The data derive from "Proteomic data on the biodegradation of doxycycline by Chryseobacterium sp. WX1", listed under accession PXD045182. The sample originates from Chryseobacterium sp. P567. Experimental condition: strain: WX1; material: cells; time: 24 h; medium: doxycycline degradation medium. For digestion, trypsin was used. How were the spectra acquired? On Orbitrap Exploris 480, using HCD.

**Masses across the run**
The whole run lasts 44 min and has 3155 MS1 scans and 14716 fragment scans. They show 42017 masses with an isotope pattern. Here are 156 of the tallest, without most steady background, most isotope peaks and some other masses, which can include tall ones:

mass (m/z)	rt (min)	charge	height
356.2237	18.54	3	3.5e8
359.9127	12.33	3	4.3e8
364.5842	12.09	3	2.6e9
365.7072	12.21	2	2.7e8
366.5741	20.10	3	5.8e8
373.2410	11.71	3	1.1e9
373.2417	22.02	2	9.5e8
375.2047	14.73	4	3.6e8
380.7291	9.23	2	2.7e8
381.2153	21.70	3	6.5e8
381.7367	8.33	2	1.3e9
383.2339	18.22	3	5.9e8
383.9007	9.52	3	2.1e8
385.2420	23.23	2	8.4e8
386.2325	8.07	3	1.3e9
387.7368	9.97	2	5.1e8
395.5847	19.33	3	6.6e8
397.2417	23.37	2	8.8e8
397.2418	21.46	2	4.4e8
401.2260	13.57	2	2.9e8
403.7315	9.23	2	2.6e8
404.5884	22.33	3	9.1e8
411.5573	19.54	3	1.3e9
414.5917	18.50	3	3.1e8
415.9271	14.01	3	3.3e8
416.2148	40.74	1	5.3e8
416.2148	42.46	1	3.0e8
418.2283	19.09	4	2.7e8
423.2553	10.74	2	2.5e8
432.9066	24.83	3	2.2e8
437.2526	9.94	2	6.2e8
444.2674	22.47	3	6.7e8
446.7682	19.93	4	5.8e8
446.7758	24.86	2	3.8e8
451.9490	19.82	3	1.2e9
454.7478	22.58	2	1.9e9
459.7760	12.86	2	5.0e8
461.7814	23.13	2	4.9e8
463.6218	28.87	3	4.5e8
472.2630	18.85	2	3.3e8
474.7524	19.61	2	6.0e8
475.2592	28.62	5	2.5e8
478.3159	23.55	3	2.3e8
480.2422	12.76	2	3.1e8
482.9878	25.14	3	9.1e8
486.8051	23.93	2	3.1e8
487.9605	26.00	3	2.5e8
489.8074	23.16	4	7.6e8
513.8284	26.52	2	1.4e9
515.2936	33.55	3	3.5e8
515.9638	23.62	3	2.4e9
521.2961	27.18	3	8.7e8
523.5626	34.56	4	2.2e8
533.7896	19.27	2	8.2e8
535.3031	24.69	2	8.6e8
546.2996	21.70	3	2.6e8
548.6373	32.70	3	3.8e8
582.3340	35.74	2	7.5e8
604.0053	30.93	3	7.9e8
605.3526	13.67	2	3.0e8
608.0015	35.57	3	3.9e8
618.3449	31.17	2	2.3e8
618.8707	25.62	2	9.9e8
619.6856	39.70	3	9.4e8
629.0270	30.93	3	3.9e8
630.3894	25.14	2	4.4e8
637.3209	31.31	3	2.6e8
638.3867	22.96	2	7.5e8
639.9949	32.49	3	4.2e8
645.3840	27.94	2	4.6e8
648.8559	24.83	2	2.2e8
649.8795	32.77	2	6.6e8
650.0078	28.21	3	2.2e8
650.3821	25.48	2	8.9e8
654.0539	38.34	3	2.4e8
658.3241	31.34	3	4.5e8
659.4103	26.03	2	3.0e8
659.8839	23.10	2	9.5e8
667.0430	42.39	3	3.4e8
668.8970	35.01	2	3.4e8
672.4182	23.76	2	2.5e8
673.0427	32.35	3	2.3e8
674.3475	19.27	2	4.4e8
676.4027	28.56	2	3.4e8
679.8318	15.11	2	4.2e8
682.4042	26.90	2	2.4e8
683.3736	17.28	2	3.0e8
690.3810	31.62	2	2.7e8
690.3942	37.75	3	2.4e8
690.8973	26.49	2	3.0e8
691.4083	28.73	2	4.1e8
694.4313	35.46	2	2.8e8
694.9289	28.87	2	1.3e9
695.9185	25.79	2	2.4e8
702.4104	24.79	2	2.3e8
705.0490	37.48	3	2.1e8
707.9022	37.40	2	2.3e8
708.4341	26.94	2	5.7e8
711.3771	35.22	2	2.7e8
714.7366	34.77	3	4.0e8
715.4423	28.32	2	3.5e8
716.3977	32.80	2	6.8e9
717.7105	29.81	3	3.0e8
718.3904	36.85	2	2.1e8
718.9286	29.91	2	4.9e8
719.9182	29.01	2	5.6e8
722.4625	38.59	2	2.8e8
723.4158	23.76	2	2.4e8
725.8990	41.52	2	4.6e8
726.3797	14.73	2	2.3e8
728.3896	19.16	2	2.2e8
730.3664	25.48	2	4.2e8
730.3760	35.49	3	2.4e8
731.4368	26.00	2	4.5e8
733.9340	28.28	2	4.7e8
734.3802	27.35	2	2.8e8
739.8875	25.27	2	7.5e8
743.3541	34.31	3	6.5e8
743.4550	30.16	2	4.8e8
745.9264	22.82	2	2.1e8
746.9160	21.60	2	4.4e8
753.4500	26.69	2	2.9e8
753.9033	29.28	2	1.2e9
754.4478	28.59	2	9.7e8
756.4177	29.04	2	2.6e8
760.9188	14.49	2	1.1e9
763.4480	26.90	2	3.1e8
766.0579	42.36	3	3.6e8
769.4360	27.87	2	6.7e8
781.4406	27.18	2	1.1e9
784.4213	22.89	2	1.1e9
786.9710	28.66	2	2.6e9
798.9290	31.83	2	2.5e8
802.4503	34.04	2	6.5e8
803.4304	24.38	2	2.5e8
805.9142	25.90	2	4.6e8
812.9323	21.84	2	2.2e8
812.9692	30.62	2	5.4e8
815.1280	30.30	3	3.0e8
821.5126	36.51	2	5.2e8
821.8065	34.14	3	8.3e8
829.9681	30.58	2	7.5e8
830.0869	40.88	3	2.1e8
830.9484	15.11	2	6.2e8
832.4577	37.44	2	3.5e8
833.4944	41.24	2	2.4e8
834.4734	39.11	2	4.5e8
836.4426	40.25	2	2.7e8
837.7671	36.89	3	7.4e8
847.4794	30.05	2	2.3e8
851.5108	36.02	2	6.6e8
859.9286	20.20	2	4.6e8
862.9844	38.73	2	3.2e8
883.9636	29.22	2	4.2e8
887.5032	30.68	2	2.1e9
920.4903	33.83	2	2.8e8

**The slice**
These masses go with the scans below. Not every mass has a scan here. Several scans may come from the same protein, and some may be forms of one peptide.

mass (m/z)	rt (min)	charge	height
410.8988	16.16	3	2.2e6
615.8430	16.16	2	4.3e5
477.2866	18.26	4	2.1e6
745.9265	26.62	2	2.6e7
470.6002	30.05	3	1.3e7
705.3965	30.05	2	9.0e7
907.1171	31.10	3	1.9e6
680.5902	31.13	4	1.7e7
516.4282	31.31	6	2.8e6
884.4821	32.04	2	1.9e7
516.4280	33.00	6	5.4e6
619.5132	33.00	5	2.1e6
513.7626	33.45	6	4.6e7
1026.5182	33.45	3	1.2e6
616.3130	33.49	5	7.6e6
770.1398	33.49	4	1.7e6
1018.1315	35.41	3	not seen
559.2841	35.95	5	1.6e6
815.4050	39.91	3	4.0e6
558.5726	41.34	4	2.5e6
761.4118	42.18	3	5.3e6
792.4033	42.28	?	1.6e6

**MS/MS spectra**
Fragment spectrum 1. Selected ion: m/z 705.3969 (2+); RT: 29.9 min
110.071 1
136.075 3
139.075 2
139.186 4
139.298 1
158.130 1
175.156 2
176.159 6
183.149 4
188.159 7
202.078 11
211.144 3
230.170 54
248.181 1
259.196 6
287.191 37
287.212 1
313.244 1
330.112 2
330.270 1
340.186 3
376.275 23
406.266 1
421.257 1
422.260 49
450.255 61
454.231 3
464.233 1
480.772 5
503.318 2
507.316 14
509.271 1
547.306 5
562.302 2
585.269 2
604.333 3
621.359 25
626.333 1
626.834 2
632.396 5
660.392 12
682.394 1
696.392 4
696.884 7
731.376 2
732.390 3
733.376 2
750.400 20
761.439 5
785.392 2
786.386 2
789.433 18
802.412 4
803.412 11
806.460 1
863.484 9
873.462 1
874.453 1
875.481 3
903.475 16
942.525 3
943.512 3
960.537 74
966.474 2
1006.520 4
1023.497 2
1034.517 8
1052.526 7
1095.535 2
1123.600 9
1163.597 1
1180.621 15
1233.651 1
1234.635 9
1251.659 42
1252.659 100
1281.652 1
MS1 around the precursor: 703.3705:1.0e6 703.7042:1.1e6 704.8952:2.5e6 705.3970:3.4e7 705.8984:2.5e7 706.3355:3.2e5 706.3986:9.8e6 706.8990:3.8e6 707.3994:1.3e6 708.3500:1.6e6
Likeliest peptide: (+229.16)-GYPLENMK(+229.16)
Conf.: 99%
Source protein: Elongation factor G (fusA, A0A411DPR5, Chryseobacterium indologenes)
Peak identities: imm Y (136.075) | internal PL-CO (183.149) | internal PL (211.144) | intact tag (230.170) | a1 (259.196) | b1 (287.191) | internal PLE (340.186) | y1 (376.275) | a2 (422.260) | b2 (450.255) | internal PLEN (454.231) | y6 2+ (480.772) | y2 (507.316) | b3 (547.306) | y7 2+ (562.302) | internal PLENM (585.269) | y3-NH3 (604.333) | y3 (621.359) | a4 (632.396) | b4 (660.392) | prec-H2O 2+ (696.392) | prec-NH3 2+ (696.884) | y4-H2O (732.390) | y4-NH3 (733.376) | y4 (750.400) | a5 (761.439) | b5 (789.433) | y5 (863.484) | a6 (875.481) | b6 (903.475) | y6-H2O (942.525) | y6-NH3 (943.512) | y6 (960.537) | a7 (1006.520) | b7 (1034.517) | y7 (1123.600)

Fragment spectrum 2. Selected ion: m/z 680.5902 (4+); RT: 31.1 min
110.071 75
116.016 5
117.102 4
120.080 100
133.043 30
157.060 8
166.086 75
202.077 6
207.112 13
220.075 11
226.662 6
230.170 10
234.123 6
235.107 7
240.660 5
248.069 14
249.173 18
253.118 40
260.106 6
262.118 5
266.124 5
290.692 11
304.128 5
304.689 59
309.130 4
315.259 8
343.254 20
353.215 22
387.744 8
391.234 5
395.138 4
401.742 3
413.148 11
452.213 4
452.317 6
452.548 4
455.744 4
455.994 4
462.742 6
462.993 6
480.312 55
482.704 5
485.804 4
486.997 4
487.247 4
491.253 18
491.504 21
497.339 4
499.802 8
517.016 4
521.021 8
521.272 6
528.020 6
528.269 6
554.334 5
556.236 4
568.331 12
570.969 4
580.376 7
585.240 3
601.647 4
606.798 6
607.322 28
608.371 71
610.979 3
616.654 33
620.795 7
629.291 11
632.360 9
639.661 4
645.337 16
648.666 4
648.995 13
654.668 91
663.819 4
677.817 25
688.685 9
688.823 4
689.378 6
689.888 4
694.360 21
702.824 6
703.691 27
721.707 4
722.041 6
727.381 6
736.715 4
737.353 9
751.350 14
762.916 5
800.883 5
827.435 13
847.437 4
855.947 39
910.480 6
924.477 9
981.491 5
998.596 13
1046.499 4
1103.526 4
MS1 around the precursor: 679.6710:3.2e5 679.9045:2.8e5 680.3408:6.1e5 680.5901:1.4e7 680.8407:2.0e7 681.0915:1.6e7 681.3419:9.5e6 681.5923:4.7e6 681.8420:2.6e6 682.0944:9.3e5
Likeliest peptide: (+229.16)-IHQPPPVHQNFEGHNFVVC(+57.02)SF
Conf.: 99%
Source protein: Homogentisate 1,2-dioxygenase (EG352_20270, A0A1Z3VXJ8, Chryseobacterium indologenes)
Peak identities: imm H (110.071) | imm F (120.080) | imm C(cam) (133.043) | y1 (166.086) | internal C(+57.02)S-CO (220.075) | intact tag (230.170) | internal NF-CO (234.123) | y2-H2O (235.107) | b2 2+ (240.660) | internal C(+57.02)S (248.069) | y2 (253.118) | internal VC(+57.02) (260.106) | internal NF (262.118) | internal HQ (266.124) | b3 2+ (304.689) | internal GHN (309.130) | a1 (315.259) | b1 (343.254) | b4 2+ (353.215) | internal PPPV (391.234) | y3-H2O (395.138) | b5 2+ (401.742) | y3 (413.148) | a2 (452.317) | b2 (480.312) | b7 2+ (499.802) | b8 2+ (568.331) | b13 3+ (570.969) | a3 (580.376) | b3 (608.371) | b14 3+ (616.654) | b9 2+ (632.360) | b15 3+ (654.668) | b10 2+ (689.378) | b16 3+ (703.691) | b17 3+ (736.715) | b11 2+ (762.916) | b12 2+ (827.435) | b13-NH3 2+ (847.437) | b13 2+ (855.947) | b14 2+ (924.477) | b15 2+ (981.491) | b7 (998.596)

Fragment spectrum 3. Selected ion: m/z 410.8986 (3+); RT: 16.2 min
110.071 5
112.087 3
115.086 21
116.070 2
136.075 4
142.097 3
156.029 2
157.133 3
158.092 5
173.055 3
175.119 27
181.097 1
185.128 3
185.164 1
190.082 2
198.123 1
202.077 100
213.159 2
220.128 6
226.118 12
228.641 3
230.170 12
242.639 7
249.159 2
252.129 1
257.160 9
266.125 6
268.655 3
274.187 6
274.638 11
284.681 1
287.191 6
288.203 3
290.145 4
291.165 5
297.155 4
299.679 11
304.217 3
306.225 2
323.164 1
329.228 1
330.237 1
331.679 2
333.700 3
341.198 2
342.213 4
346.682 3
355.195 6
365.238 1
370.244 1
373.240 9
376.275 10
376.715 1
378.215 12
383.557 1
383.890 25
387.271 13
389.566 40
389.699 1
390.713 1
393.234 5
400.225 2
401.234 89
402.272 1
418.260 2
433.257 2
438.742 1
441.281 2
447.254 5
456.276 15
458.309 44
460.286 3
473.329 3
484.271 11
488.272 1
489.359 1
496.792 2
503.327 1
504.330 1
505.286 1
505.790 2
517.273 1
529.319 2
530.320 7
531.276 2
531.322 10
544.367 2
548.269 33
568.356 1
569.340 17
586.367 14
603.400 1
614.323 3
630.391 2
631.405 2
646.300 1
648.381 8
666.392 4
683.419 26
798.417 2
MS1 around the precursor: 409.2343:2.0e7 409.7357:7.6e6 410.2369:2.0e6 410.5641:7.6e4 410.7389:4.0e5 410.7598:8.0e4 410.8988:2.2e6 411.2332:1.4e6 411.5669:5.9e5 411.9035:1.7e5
Likeliest peptide: (+229.16)-GNM(+15.99)PQAIVR
Conf.: 99%
Source protein: Gliding motility lipoprotein GldJ (gldJ, A0A411DIU1, Chryseobacterium indologenes)
Peak identities: imm R-NH3 (112.087) | internal AI-CO (157.133) | y1-NH3 (158.092) | y1 (175.119) | internal AI (185.128) | internal IV-CO (185.164) | internal PQ-CO (198.123) | internal IV (213.159) | internal PQ (226.118) | intact tag (230.170) | y2-NH3 (257.160) | y2 (274.187) | b1 (287.191) | internal PQA (297.155) | y6-NH3 2+ (333.700) | y6 2+ (342.213) | y3-NH3 (370.244) | a2 (373.240) | y3 (387.271) | prec-CH4SO 3+ (389.566) | b2 (401.234) | y4-NH3 (441.281) | y4 (458.309) | b3-CH4SO (484.271) | b3 (548.269) | y5-NH3 (569.340) | y5 (586.367) | y6-NH3 (666.392) | y6 (683.419)

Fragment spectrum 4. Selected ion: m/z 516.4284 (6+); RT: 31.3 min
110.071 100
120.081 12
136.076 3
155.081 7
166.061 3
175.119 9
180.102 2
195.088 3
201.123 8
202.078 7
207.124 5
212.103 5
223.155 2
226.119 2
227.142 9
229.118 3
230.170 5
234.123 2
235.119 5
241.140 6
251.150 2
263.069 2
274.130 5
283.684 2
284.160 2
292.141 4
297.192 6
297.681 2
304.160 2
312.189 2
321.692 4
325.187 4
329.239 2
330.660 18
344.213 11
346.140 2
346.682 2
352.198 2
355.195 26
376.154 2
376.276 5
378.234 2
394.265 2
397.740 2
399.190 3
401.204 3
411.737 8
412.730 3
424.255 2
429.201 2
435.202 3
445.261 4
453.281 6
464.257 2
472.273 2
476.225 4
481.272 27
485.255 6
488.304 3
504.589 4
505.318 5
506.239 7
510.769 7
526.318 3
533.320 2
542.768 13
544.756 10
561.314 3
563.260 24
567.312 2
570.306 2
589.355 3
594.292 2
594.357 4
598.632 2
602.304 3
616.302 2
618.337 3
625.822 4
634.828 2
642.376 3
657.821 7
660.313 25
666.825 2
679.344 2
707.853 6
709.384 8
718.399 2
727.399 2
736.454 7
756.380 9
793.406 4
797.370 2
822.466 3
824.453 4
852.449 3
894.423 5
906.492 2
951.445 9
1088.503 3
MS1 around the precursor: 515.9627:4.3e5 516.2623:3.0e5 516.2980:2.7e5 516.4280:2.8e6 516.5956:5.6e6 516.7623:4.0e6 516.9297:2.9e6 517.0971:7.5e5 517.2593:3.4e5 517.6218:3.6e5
Likeliest peptide: (+229.16)-NHIDLM(+15.99)DFTLHPGGIVHGPHPGAMER
Conf.: 99%
Source protein: Homogentisate 1,2-dioxygenase (EG352_20270, A0A1Z3VXJ8, Chryseobacterium indologenes)
Peak identities: imm H (110.071) | imm F (120.081) | internal PG (155.081) | y1 (175.119) | internal HG (195.088) | internal ID-CO (201.123) | internal HP-CO (207.124) | internal PGG (212.103) | internal HI-CO (223.155) | internal PGA (226.119) | internal ID (229.118) | intact tag (230.170) | internal HP (235.119) | b2 2+ (241.140) | internal HI (251.150) | internal M(+15.99)D (263.069) | internal HPG (292.141) | b3 2+ (297.681) | y2 (304.160) | internal PGGI (325.187) | y6 2+ (330.660) | b1 (344.213) | b4-NH3 2+ (346.682) | internal TLH (352.198) | b4 2+ (355.195) | internal DLM(+15.99) (376.154) | y7 2+ (399.190) | b5 2+ (411.737) | internal PGGIV (424.255) | internal HGPH (429.201) | y3 (435.202) | a2 (453.281) | y9 2+ (476.225) | b2 (481.272) | b6 2+ (485.255) | y15 3+ (504.589) | y4 (506.239) | b7 2+ (542.768) | y10 2+ (544.756) | internal PGGIVH (561.314) | y5 (563.260) | y11 2+ (594.292) | b3 (594.357) | b14 3+ (598.632) | b8 2+ (616.302) | b9-H2O 2+ (657.821) | y6 (660.313) | b9 2+ (666.825) | y13 2+ (679.344) | y14 2+ (707.853) | b4 (709.384) | y15 2+ (756.380) | y7 (797.370) | b5 (822.466) | y8 (894.423) | y9 (951.445) | y10 (1088.503)

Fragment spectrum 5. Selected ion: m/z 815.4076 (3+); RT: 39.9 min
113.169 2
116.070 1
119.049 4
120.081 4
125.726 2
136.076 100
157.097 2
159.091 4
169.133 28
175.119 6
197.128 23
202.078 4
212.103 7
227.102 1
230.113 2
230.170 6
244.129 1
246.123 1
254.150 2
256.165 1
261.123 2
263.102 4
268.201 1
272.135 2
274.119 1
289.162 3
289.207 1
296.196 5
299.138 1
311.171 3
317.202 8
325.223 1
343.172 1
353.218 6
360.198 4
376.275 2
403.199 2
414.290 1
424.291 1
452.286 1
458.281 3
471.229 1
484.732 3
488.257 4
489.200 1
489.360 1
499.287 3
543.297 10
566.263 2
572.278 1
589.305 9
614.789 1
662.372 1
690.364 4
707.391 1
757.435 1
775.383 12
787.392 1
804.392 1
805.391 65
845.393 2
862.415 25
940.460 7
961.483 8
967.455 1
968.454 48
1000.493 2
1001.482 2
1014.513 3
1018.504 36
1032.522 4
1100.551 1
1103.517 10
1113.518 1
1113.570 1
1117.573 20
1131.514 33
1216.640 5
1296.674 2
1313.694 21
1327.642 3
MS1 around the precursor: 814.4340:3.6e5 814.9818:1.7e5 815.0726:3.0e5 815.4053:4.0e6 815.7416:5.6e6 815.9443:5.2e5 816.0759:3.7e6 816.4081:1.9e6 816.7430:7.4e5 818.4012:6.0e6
Likeliest peptide: (+229.16)-SPEFDYYPVVGVSWTQANR
Conf.: 99%
Source protein: Gliding motility lipoprotein GldJ (gldJ, A0A411DIU1, Chryseobacterium indologenes)
Peak identities: imm F (120.081) | imm Y (136.076) | internal VG (157.097) | imm W (159.091) | internal PV-CO (169.133) | y1 (175.119) | internal PV (197.128) | internal TQ-H2O (212.103) | internal PE (227.102) | internal TQ (230.113) | intact tag (230.170) | internal GVS (244.129) | internal SW-CO (246.123) | internal VVG (256.165) | internal YP (261.123) | internal FD (263.102) | y2-NH3 (272.135) | internal SW (274.119) | y2 (289.162) | a1 (289.207) | internal PVV (296.196) | b1 (317.202) | y3-NH3 (343.172) | internal PVVG (353.218) | y3 (360.198) | internal PVVGV (452.286) | y4-NH3 (471.229) | y4 (488.257) | internal PEFD (489.200) | b3 (543.297) | y5-NH3 (572.278) | y5 (589.305) | a4 (662.372) | b4 (690.364) | y6 (775.383) | b5 (805.391) | y7-NH3 (845.393) | y7 (862.415) | a6 (940.460) | y8 (961.483) | b6 (968.454) | y9-H2O (1000.493) | y9-NH3 (1001.482) | y9 (1018.504) | y10-NH3 (1100.551) | a7 (1103.517) | y10 (1117.573) | b7 (1131.514) | y11 (1216.640) | y12-NH3 (1296.674) | y12 (1313.694) | b9 (1327.642)

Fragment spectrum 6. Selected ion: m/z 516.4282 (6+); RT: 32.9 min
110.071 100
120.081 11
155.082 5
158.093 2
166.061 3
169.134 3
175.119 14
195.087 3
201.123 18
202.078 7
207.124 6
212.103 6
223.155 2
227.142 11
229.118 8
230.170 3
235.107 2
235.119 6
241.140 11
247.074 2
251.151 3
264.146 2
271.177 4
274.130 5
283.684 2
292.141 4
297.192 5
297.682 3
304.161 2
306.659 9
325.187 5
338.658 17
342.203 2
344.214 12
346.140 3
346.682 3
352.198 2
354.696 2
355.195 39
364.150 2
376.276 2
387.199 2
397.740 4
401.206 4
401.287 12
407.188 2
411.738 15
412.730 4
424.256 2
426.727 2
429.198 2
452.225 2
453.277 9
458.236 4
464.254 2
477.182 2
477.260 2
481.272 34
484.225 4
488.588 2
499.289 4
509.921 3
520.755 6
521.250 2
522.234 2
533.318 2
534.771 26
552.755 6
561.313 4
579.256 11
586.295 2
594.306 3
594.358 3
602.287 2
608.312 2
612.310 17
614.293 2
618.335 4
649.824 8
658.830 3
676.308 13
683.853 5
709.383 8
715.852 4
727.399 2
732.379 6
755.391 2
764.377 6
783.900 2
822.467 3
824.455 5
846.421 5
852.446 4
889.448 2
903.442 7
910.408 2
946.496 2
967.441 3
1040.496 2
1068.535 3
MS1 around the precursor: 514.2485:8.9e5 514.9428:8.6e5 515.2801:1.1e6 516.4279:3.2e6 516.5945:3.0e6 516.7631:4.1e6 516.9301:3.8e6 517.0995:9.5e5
The same precursor as scan 4, but 2 min later. A modification may sit on another residue here, which would move the fragments between the two sites. The peaks in common include scan 4's b3, b3 2+, b4, b4 2+, b5, b5 2+, y1 and y2.
Likeliest peptide: (+229.16)-NHIDLMDFTLHPGGIVHGPHPGAM(+15.99)ER
Conf.: 99%
Source protein: Homogentisate 1,2-dioxygenase (EG352_20270, A0A1Z3VXJ8, Chryseobacterium indologenes)
Peak identities: imm H (110.071) | imm F (120.081) | internal PG (155.082) | y1-NH3 (158.093) | y1 (175.119) | internal HG (195.087) | internal ID-CO (201.123) | internal HP-CO (207.124) | internal PGG (212.103) | internal HI-CO (223.155) | internal ID (229.118) | intact tag (230.170) | internal HP (235.119) | b2 2+ (241.140) | internal MD (247.074) | internal HI (251.151) | internal HPG (292.141) | b3 2+ (297.682) | y2 (304.161) | y6-CH4SO 2+ (306.659) | internal PGGI (325.187) | y6 2+ (338.658) | internal IDL (342.203) | b1 (344.214) | internal DFT-H2O (346.140) | b4-NH3 2+ (346.682) | internal TLH (352.198) | b4 2+ (355.195) | internal DFT (364.150) | y3-CH4SO (387.199) | y7 2+ (407.188) | b5 2+ (411.738) | internal PGGIV (424.256) | internal HGPH (429.198) | y9-CH4SO 2+ (452.225) | a2 (453.277) | y4-CH4SO (458.236) | b6 2+ (477.260) | b2 (481.272) | y9 2+ (484.225) | y15 3+ (509.921) | y10-CH4SO 2+ (520.755) | y4 (522.234) | b7 2+ (534.771) | y10 2+ (552.755) | internal PGGIVH (561.313) | y5 (579.256) | b3 (594.358) | y11 2+ (602.287) | y6-CH4SO (612.310) | b9-H2O 2+ (649.824) | b9 2+ (658.830) | y6 (676.308) | y14-CH4SO 2+ (683.853) | b4 (709.383) | y14 2+ (715.852) | y15-CH4SO 2+ (732.379) | y15 2+ (764.377) | b11 2+ (783.900) | b5 (822.467) | y8-CH4SO (846.421) | b14 2+ (889.448) | y9-CH4SO (903.442) | y9 (967.441) | y10-CH4SO (1040.496) | b7 (1068.535)

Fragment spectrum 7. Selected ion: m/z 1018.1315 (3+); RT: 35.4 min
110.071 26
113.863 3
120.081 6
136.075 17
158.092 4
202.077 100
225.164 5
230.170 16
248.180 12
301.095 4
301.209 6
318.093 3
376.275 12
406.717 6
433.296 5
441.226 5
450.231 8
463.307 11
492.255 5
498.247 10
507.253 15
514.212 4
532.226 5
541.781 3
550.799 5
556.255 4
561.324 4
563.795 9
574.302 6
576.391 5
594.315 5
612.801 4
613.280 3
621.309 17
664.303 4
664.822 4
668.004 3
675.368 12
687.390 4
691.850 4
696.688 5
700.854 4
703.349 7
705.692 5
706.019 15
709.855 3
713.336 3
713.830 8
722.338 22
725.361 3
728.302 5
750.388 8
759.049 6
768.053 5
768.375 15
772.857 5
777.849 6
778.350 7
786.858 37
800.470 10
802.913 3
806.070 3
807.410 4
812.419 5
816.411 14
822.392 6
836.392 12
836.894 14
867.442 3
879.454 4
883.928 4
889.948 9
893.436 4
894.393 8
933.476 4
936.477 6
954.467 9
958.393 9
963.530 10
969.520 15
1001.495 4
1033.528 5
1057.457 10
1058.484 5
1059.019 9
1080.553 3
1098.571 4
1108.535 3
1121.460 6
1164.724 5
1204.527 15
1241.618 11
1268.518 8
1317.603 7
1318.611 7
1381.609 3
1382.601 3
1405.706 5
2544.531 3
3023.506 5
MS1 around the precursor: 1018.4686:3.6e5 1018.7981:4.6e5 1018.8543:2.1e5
Likeliest peptide: (+229.16)-APYNHSNIDSDEVLFYTEGDFM(+15.99)SR
Conf.: 99%
Source protein: Homogentisate 1,2-dioxygenase (EG352_20270, A0A1Z3VXJ8, Chryseobacterium indologenes)
Peak identities: imm H (110.071) | imm F (120.081) | imm Y (136.075) | y1-NH3 (158.092) | intact tag (230.170) | b1 (301.209) | internal DSD (318.093) | b5 2+ (406.717) | b6-H2O 2+ (441.226) | b6 2+ (450.231) | y4-CH4SO (492.255) | b7-H2O 2+ (498.247) | b7 2+ (507.253) | y4 (556.255) | b3 (561.324) | b8 2+ (563.795) | b9-NH3 2+ (612.801) | b9 2+ (621.309) | y6-CH4SO (664.303) | b10 2+ (664.822) | b4 (675.368) | b11-H2O 2+ (713.336) | b11-NH3 2+ (713.830) | b11 2+ (722.338) | y6 (728.302) | b12-H2O 2+ (777.849) | b12-NH3 2+ (778.350) | b12 2+ (786.858) | b5 (812.419) | b13 2+ (836.392) | b13 2+ M+1 (836.894) | b14-H2O 2+ (883.928) | y8-CH4SO (894.393) | y8 (958.393) | y9-CH4SO (1057.457) | y9 (1121.460) | y10-CH4SO (1204.527) | b9 (1241.618) | y10 (1268.518) | y11-CH4SO (1317.603) | y11-CH4SO M+1 (1318.611) | y11 (1381.609) | y11 M+1 (1382.601)

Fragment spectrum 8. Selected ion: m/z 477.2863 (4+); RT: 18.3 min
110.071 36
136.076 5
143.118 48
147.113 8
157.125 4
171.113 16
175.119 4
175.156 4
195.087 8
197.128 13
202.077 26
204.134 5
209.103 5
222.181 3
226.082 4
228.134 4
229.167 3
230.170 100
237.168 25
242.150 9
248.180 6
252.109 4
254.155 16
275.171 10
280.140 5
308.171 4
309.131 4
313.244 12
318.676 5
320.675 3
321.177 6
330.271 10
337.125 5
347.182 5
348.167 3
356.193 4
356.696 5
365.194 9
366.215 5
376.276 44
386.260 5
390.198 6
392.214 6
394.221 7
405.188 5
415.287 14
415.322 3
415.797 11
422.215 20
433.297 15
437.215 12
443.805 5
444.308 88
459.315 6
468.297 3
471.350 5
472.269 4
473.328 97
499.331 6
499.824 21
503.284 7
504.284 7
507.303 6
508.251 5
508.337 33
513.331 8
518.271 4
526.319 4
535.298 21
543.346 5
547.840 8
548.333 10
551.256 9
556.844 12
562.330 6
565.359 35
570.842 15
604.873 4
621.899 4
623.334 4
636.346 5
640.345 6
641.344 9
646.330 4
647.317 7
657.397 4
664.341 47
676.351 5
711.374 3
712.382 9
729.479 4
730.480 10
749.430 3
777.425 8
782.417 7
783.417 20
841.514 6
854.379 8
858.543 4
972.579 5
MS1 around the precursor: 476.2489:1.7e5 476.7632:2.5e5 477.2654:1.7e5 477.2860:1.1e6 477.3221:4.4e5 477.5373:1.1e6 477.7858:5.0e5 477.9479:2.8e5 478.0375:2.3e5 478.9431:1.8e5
Likeliest peptide: LNHGIEINQGK(+229.16)PK(+229.16)
Conf.: 99%
Source protein: Elongation factor G (fusA, A0A411DPR5, Chryseobacterium indologenes)
Peak identities: imm H (110.071) | internal GI-CO (143.118) | internal GI (171.113) | internal HG (195.087) | b2 (228.134) | intact tag (230.170) | y2 2+ (237.168) | internal NH (252.109) | internal HGI (308.171) | internal NHG (309.131) | b3-H2O (347.182) | b3-NH3 (348.167) | internal INQ (356.193) | b3 (365.194) | y1 (376.276) | a4 (394.221) | b4-NH3 (405.188) | internal GK(+229.16) (415.287) | y3 2+ (415.797) | b4 (422.215) | internal HGIE (437.215) | y4 2+ (444.308) | y2 (473.328) | y5-NH3 2+ (499.824) | a5 (507.303) | y5 2+ (508.337) | b5-NH3 (518.271) | b5 (535.298) | internal QGK(+229.16) (543.346) | y6-NH3 2+ (556.844) | y6 2+ (565.359) | y7 2+ (621.899) | a6 (636.346) | b6-H2O (646.330) | b6-NH3 (647.317) | b6 (664.341) | a7 (749.430) | b7 (777.425)

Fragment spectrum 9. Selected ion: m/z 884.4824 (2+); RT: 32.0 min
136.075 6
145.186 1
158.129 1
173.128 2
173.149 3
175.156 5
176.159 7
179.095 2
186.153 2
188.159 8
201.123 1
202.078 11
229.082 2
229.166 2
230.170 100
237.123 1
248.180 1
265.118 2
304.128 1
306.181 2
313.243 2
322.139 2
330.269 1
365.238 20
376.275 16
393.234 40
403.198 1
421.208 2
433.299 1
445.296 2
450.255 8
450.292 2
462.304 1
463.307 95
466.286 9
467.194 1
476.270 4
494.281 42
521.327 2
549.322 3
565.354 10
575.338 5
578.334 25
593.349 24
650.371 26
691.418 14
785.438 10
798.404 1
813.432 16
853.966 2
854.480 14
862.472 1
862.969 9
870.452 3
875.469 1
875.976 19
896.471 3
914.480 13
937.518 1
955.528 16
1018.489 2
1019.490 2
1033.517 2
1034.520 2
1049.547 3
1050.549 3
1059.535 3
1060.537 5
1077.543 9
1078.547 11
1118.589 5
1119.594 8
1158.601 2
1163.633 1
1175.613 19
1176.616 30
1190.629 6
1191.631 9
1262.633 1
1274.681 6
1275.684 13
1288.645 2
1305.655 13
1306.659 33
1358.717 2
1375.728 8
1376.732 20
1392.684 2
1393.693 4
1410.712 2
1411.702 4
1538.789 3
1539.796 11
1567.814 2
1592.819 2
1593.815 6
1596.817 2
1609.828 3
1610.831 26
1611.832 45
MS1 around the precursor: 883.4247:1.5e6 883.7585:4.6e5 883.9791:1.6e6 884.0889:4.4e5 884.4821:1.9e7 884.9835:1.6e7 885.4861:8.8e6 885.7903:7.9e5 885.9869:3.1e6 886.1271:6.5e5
Likeliest peptide: (+229.16)-YTVGYTYIDSK(+229.16)
Conf.: 99%
Source protein: TonB-dependent receptor (EU348_21910, A0A411DTE8, Chryseobacterium indologenes)
Peak identities: imm Y (136.075) | internal TV-CO (173.128) | internal TV (201.123) | intact tag (230.170) | internal YT-CO (237.123) | internal YT (265.118) | internal GYT-H2O (304.128) | internal GYT (322.139) | a1 (365.238) | y1 (376.275) | b1 (393.234) | internal TVGY (421.208) | y2-H2O (445.296) | y2 (463.307) | a2 (466.286) | b2-H2O (476.270) | b2 (494.281) | a3 (565.354) | b3-H2O (575.338) | y3 (578.334) | b3 (593.349) | b4 (650.371) | y4 (691.418) | a5 (785.438) | b5 (813.432) | y5 (854.480) | prec-H2O 2+ (875.469) | b6-H2O (896.471) | b6 (914.480) | y6-H2O (937.518) | y6 (955.528) | a7 (1049.547) | a7 M+1 (1050.549) | b7-H2O (1059.535) | b7 (1077.543) | y7 (1118.589) | y8 (1175.613) | b8 (1190.629) | y9 (1274.681) | b9 (1305.655) | y10 (1375.728) | b10 (1392.684)

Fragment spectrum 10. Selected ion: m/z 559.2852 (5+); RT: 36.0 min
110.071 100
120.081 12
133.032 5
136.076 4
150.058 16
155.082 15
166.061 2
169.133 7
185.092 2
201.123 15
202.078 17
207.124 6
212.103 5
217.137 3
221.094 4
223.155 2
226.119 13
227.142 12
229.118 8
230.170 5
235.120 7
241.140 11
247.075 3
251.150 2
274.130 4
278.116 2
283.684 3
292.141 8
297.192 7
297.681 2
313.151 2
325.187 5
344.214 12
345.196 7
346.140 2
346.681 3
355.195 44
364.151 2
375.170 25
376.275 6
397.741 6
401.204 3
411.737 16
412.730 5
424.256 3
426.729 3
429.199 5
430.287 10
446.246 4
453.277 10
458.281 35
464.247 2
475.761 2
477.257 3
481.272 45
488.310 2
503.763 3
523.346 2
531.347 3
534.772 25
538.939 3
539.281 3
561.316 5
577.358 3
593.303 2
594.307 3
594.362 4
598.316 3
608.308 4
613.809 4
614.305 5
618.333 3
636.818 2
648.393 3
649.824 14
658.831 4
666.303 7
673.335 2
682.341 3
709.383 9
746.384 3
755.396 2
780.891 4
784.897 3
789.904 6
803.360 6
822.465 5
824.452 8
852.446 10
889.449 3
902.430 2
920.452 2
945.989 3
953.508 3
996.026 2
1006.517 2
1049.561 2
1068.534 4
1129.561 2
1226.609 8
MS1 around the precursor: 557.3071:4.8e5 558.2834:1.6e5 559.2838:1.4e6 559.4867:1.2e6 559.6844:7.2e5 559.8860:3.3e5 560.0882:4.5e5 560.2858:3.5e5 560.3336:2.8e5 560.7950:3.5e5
Relative to scan 6, the neutral mass is about 301.14 Da lighter. Shared peaks include that scan's b4 2+, b5, b5 2+, b6 2+, b7, b7 2+, b9 2+ and b14 2+. Shifted by that mass, divided by the ion's charge: that scan's y4 to 221.094 (y2 here), y5 to 278.116 (y3 here), y6 to 375.170 (y4 here), y9 to 666.303 (y7 here), y15 2+ to 613.809 (y13 2+ here).
Likeliest peptide: (+229.16)-NHIDLMDFTLHPGGIVHGPHPGAM
Conf.: 99%
Source protein: Homogentisate 1,2-dioxygenase (EG352_20270, A0A1Z3VXJ8, Chryseobacterium indologenes)
Peak identities: imm H (110.071) | imm F (120.081) | y1 (150.058) | internal PG (155.082) | internal ID-CO (201.123) | internal HP-CO (207.124) | internal PGG (212.103) | y2 (221.094) | internal HI-CO (223.155) | internal PGA (226.119) | internal ID (229.118) | intact tag (230.170) | internal HP (235.120) | b2 2+ (241.140) | internal MD (247.075) | internal HI (251.150) | y3 (278.116) | internal HPG (292.141) | b3 2+ (297.681) | internal PGGI (325.187) | b1 (344.214) | internal DFT-H2O (346.140) | b4-NH3 2+ (346.681) | b4 2+ (355.195) | internal DFT (364.151) | y4 (375.170) | b5 2+ (411.737) | internal PGGIV (424.256) | internal HGPH (429.199) | a2 (453.277) | b2-NH3 (464.247) | b6 2+ (477.257) | b2 (481.272) | b7 2+ (534.772) | internal PGGIVH (561.316) | b14 3+ (593.303) | b3 (594.362) | b8 2+ (608.308) | y13 2+ (613.809) | b9-H2O 2+ (649.824) | b9 2+ (658.831) | y7 (666.303) | y14 2+ (682.341) | b4 (709.383) | y8 (803.360) | b5 (822.465) | b14 2+ (889.449) | y9 (902.430) | y18 2+ (920.452) | b15 2+ (945.989) | b6 (953.508) | b7 (1068.534) | y12 (1129.561) | y13 (1226.609)

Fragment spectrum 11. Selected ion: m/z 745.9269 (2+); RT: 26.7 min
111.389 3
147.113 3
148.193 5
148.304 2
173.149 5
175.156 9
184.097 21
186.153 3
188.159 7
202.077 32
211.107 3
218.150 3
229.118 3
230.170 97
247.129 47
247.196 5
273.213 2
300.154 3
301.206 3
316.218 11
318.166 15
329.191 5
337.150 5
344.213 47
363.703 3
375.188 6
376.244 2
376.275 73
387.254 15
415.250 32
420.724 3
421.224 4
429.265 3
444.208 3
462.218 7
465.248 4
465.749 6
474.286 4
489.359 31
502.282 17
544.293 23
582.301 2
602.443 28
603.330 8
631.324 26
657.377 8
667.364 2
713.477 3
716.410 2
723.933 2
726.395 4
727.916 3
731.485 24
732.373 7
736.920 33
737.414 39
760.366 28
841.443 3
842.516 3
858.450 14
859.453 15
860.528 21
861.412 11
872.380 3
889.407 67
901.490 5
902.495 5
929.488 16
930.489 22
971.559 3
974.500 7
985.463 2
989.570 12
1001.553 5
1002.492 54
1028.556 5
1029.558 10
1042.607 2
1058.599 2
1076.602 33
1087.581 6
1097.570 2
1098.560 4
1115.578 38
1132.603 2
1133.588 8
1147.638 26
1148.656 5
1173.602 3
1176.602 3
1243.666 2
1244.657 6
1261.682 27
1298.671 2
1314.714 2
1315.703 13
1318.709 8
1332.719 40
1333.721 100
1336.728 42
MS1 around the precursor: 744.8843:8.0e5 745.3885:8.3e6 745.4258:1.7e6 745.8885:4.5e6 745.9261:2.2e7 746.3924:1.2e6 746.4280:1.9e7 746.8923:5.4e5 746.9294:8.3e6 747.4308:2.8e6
Likeliest peptide: (+229.16)-NASEEELLK(+229.16)
Conf.: 99%
Source protein: Imidazolonepropionase (AOB46_19140, A0A0N0ZV23, Chryseobacterium indologenes)
Peak identities: intact tag (230.170) | a1 (316.218) | b1 (344.213) | y1 (376.275) | a2 (387.254) | b2 (415.250) | a3 (474.286) | y2 (489.359) | b3 (502.282) | y3 (602.443) | a4 (603.330) | b4 (631.324) | y4-H2O (713.477) | y4 (731.485) | a5 (732.373) | prec-H2O 2+ (736.920) | prec-NH3 2+ (737.414) | b5 (760.366) | y5-H2O (842.516) | y5 (860.528) | a6 (861.412) | b6-NH3 (872.380) | b6 (889.407) | y6-H2O (971.559) | a7 (974.500) | b7-NH3 (985.463) | y6 (989.570) | b7 (1002.492) | y7-H2O (1058.599) | y7 (1076.602) | a8 (1087.581) | b8-H2O (1097.570) | b8-NH3 (1098.560) | b8 (1115.578) | y8 (1147.638)

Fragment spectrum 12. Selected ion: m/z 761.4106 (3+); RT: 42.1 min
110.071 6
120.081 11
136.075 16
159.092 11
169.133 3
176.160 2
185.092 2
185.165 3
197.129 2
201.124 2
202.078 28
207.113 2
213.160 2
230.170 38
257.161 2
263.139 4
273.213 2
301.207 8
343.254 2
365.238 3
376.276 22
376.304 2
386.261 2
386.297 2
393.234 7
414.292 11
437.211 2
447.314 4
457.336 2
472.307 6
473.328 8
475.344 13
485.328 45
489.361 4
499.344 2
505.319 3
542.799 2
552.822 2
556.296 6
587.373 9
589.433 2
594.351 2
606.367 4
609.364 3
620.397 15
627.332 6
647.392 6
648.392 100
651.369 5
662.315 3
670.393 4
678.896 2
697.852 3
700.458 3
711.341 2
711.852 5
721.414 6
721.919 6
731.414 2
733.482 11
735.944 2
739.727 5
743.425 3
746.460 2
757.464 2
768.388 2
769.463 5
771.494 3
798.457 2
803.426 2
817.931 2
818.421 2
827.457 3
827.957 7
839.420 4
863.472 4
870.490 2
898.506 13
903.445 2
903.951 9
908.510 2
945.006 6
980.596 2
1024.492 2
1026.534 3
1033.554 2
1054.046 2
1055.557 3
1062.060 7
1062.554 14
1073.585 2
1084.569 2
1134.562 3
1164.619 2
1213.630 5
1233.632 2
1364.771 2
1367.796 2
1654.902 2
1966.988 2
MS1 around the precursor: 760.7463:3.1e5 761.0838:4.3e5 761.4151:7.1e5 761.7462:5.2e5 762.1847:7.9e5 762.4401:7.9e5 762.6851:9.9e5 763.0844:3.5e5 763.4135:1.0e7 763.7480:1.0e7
Likeliest peptide: (+229.16)-LPTEVEWEYAALGM(+15.99)AK(+229.16)
Conf.: 90%
Source protein: Gliding motility lipoprotein GldJ (gldJ, A0A411DIU1, Chryseobacterium indologenes)
Peak identities: imm Y (136.075) | imm W (159.092) | intact tag (230.170) | b1 (343.254) | y1 (376.276) | y2 (447.314) | y4-CH4SO (587.373) | y3 (594.351) | y4 (651.369) | b4 (670.393) | y5-CH4SO (700.458) | b5 (769.463) | y6-CH4SO (771.494) | b6 (898.506) | b7 (1084.569) | b8 (1213.630)

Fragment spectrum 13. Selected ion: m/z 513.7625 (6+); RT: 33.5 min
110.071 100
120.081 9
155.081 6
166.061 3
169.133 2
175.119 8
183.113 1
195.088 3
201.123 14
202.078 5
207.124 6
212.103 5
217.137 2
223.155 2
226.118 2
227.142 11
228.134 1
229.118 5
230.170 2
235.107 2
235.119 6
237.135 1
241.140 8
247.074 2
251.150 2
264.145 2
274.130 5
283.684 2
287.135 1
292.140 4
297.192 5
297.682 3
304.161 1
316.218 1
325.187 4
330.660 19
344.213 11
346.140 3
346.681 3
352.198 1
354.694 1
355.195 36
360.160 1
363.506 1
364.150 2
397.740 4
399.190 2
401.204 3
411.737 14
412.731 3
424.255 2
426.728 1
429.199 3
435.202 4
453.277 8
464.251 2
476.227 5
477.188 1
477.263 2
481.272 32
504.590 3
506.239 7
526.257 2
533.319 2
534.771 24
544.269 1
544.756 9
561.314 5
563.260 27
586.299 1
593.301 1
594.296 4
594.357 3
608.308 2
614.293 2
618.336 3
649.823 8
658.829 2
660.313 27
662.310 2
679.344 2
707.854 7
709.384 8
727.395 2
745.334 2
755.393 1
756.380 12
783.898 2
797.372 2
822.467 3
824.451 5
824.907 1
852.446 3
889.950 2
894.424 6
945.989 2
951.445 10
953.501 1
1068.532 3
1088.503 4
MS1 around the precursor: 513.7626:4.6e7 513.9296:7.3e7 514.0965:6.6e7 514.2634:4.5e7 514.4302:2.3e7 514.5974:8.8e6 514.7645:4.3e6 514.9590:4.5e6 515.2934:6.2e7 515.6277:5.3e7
Against scan 6, this peptide measures about 15.99 Da lighter. The peaks in common include scan 6's b5, b5 2+, b7, b7 2+, b9 2+, b11 2+, y1 and y2. Moved by the same mass, divided by the ion's charge: scan 6's y4 to 506.239, y5 to 563.260, y6 to 660.313, y6 2+ to 330.660, y7 2+ to 399.190.
Likeliest peptide: (+229.16)-NHIDLMDFTLHPGGIVHGPHPGAMER
Conf.: 99%
Source protein: Homogentisate 1,2-dioxygenase (EG352_20270, A0A1Z3VXJ8, Chryseobacterium indologenes)
Peak identities: imm H (110.071) | imm F (120.081) | internal PG (155.081) | y1 (175.119) | internal HG (195.088) | internal ID-CO (201.123) | internal HP-CO (207.124) | internal PGG (212.103) | internal HI-CO (223.155) | internal PGA (226.118) | internal GGI (228.134) | internal ID (229.118) | intact tag (230.170) | internal HP (235.119) | internal VH (237.135) | b2 2+ (241.140) | internal MD (247.074) | internal HI (251.150) | y2-NH3 (287.135) | internal HPG (292.140) | b3 2+ (297.682) | y2 (304.161) | a1 (316.218) | internal PGGI (325.187) | y6 2+ (330.660) | b1 (344.213) | internal DFT-H2O (346.140) | b4-NH3 2+ (346.681) | internal TLH (352.198) | b4 2+ (355.195) | internal DLM (360.160) | y10 3+ (363.506) | internal DFT (364.150) | y7 2+ (399.190) | b5 2+ (411.737) | internal PGGIV (424.255) | internal HGPH (429.199) | y3 (435.202) | a2 (453.277) | y9 2+ (476.227) | b2 (481.272) | y15 3+ (504.590) | y4 (506.239) | b7-NH3 2+ (526.257) | b7 2+ (534.771) | y10 2+ (544.756) | internal PGGIVH (561.314) | y5 (563.260) | b14 3+ (593.301) | y11 2+ (594.296) | b3 (594.357) | b8 2+ (608.308) | b9-H2O 2+ (649.823) | b9 2+ (658.829) | y6 (660.313) | y13 2+ (679.344) | y14 2+ (707.854) | b4 (709.384) | y15 2+ (756.380) | b11 2+ (783.898) | y7 (797.372) | b5 (822.467) | y16 2+ (824.907) | y8 (894.424) | b15 2+ (945.989) | y9 (951.445) | b6 (953.501) | b7 (1068.532) | y10 (1088.503)

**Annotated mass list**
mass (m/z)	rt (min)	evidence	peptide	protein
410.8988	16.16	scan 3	(+229.16)-GNM(+15.99)PQAIVR	gldJ
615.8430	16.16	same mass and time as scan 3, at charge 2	(+229.16)-GNM(+15.99)PQAIVR	gldJ
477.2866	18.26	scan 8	LNHGIEINQGK(+229.16)PK(+229.16)	fusA
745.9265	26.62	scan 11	(+229.16)-NASEEELLK(+229.16)	Imidazolonepropionase (A0A0N0ZV23)
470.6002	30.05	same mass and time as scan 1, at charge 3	(+229.16)-GYPLENMK(+229.16)	fusA
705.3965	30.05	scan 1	(+229.16)-GYPLENMK(+229.16)	fusA
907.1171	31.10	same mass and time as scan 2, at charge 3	(+229.16)-IHQPPPVHQNFEGHNFVVC(+57.02)SF	Homogentisate 1,2-dioxygenase (A0A1Z3VXJ8)
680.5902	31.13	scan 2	(+229.16)-IHQPPPVHQNFEGHNFVVC(+57.02)SF	Homogentisate 1,2-dioxygenase (A0A1Z3VXJ8)
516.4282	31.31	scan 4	(+229.16)-NHIDLM(+15.99)DFTLHPGGIVHGPHPGAMER	Homogentisate 1,2-dioxygenase (A0A1Z3VXJ8)
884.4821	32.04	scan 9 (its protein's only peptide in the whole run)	(+229.16)-YTVGYTYIDSK(+229.16)	TonB-dependent receptor (A0A411DTE8) (rests on one peptide)
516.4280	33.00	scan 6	(+229.16)-NHIDLMDFTLHPGGIVHGPHPGAM(+15.99)ER	Homogentisate 1,2-dioxygenase (A0A1Z3VXJ8)
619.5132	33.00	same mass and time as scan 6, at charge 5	(+229.16)-NHIDLMDFTLHPGGIVHGPHPGAM(+15.99)ER	Homogentisate 1,2-dioxygenase (A0A1Z3VXJ8)
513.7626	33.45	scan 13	(+229.16)-NHIDLMDFTLHPGGIVHGPHPGAMER	Homogentisate 1,2-dioxygenase (A0A1Z3VXJ8)
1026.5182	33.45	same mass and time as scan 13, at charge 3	(+229.16)-NHIDLMDFTLHPGGIVHGPHPGAMER	Homogentisate 1,2-dioxygenase (A0A1Z3VXJ8)
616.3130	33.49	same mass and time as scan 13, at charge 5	(+229.16)-NHIDLMDFTLHPGGIVHGPHPGAMER	Homogentisate 1,2-dioxygenase (A0A1Z3VXJ8)
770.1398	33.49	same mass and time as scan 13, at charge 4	(+229.16)-NHIDLMDFTLHPGGIVHGPHPGAMER	Homogentisate 1,2-dioxygenase (A0A1Z3VXJ8)
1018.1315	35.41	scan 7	(+229.16)-APYNHSNIDSDEVLFYTEGDFM(+15.99)SR	Homogentisate 1,2-dioxygenase (A0A1Z3VXJ8)
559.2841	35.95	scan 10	(+229.16)-NHIDLMDFTLHPGGIVHGPHPGAM	Homogentisate 1,2-dioxygenase (A0A1Z3VXJ8)
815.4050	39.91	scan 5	(+229.16)-SPEFDYYPVVGVSWTQANR	gldJ
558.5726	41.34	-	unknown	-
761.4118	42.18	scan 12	(+229.16)-LPTEVEWEYAALGM(+15.99)AK(+229.16)	gldJ
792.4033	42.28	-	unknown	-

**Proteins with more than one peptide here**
- Scans 1 and 8: 2 peptides of Elongation factor G (fusA, A0A411DPR5, Chryseobacterium indologenes). These scans cover residues 517-529 and 605-612 of its 737 residues.
- Scans 2, 4, 6, 7, 10 and 13: 4 peptides of Homogentisate 1,2-dioxygenase (EG352_20270, A0A1Z3VXJ8, Chryseobacterium indologenes). These scans cover residues 260-280 and 294-343 of its 383 residues.
- Scans 3, 5 and 12: 3 peptides of Gliding motility lipoprotein GldJ (gldJ, A0A411DIU1, Chryseobacterium indologenes). These scans cover residues 157-175, 263-278 and 375-383 of its 533 residues.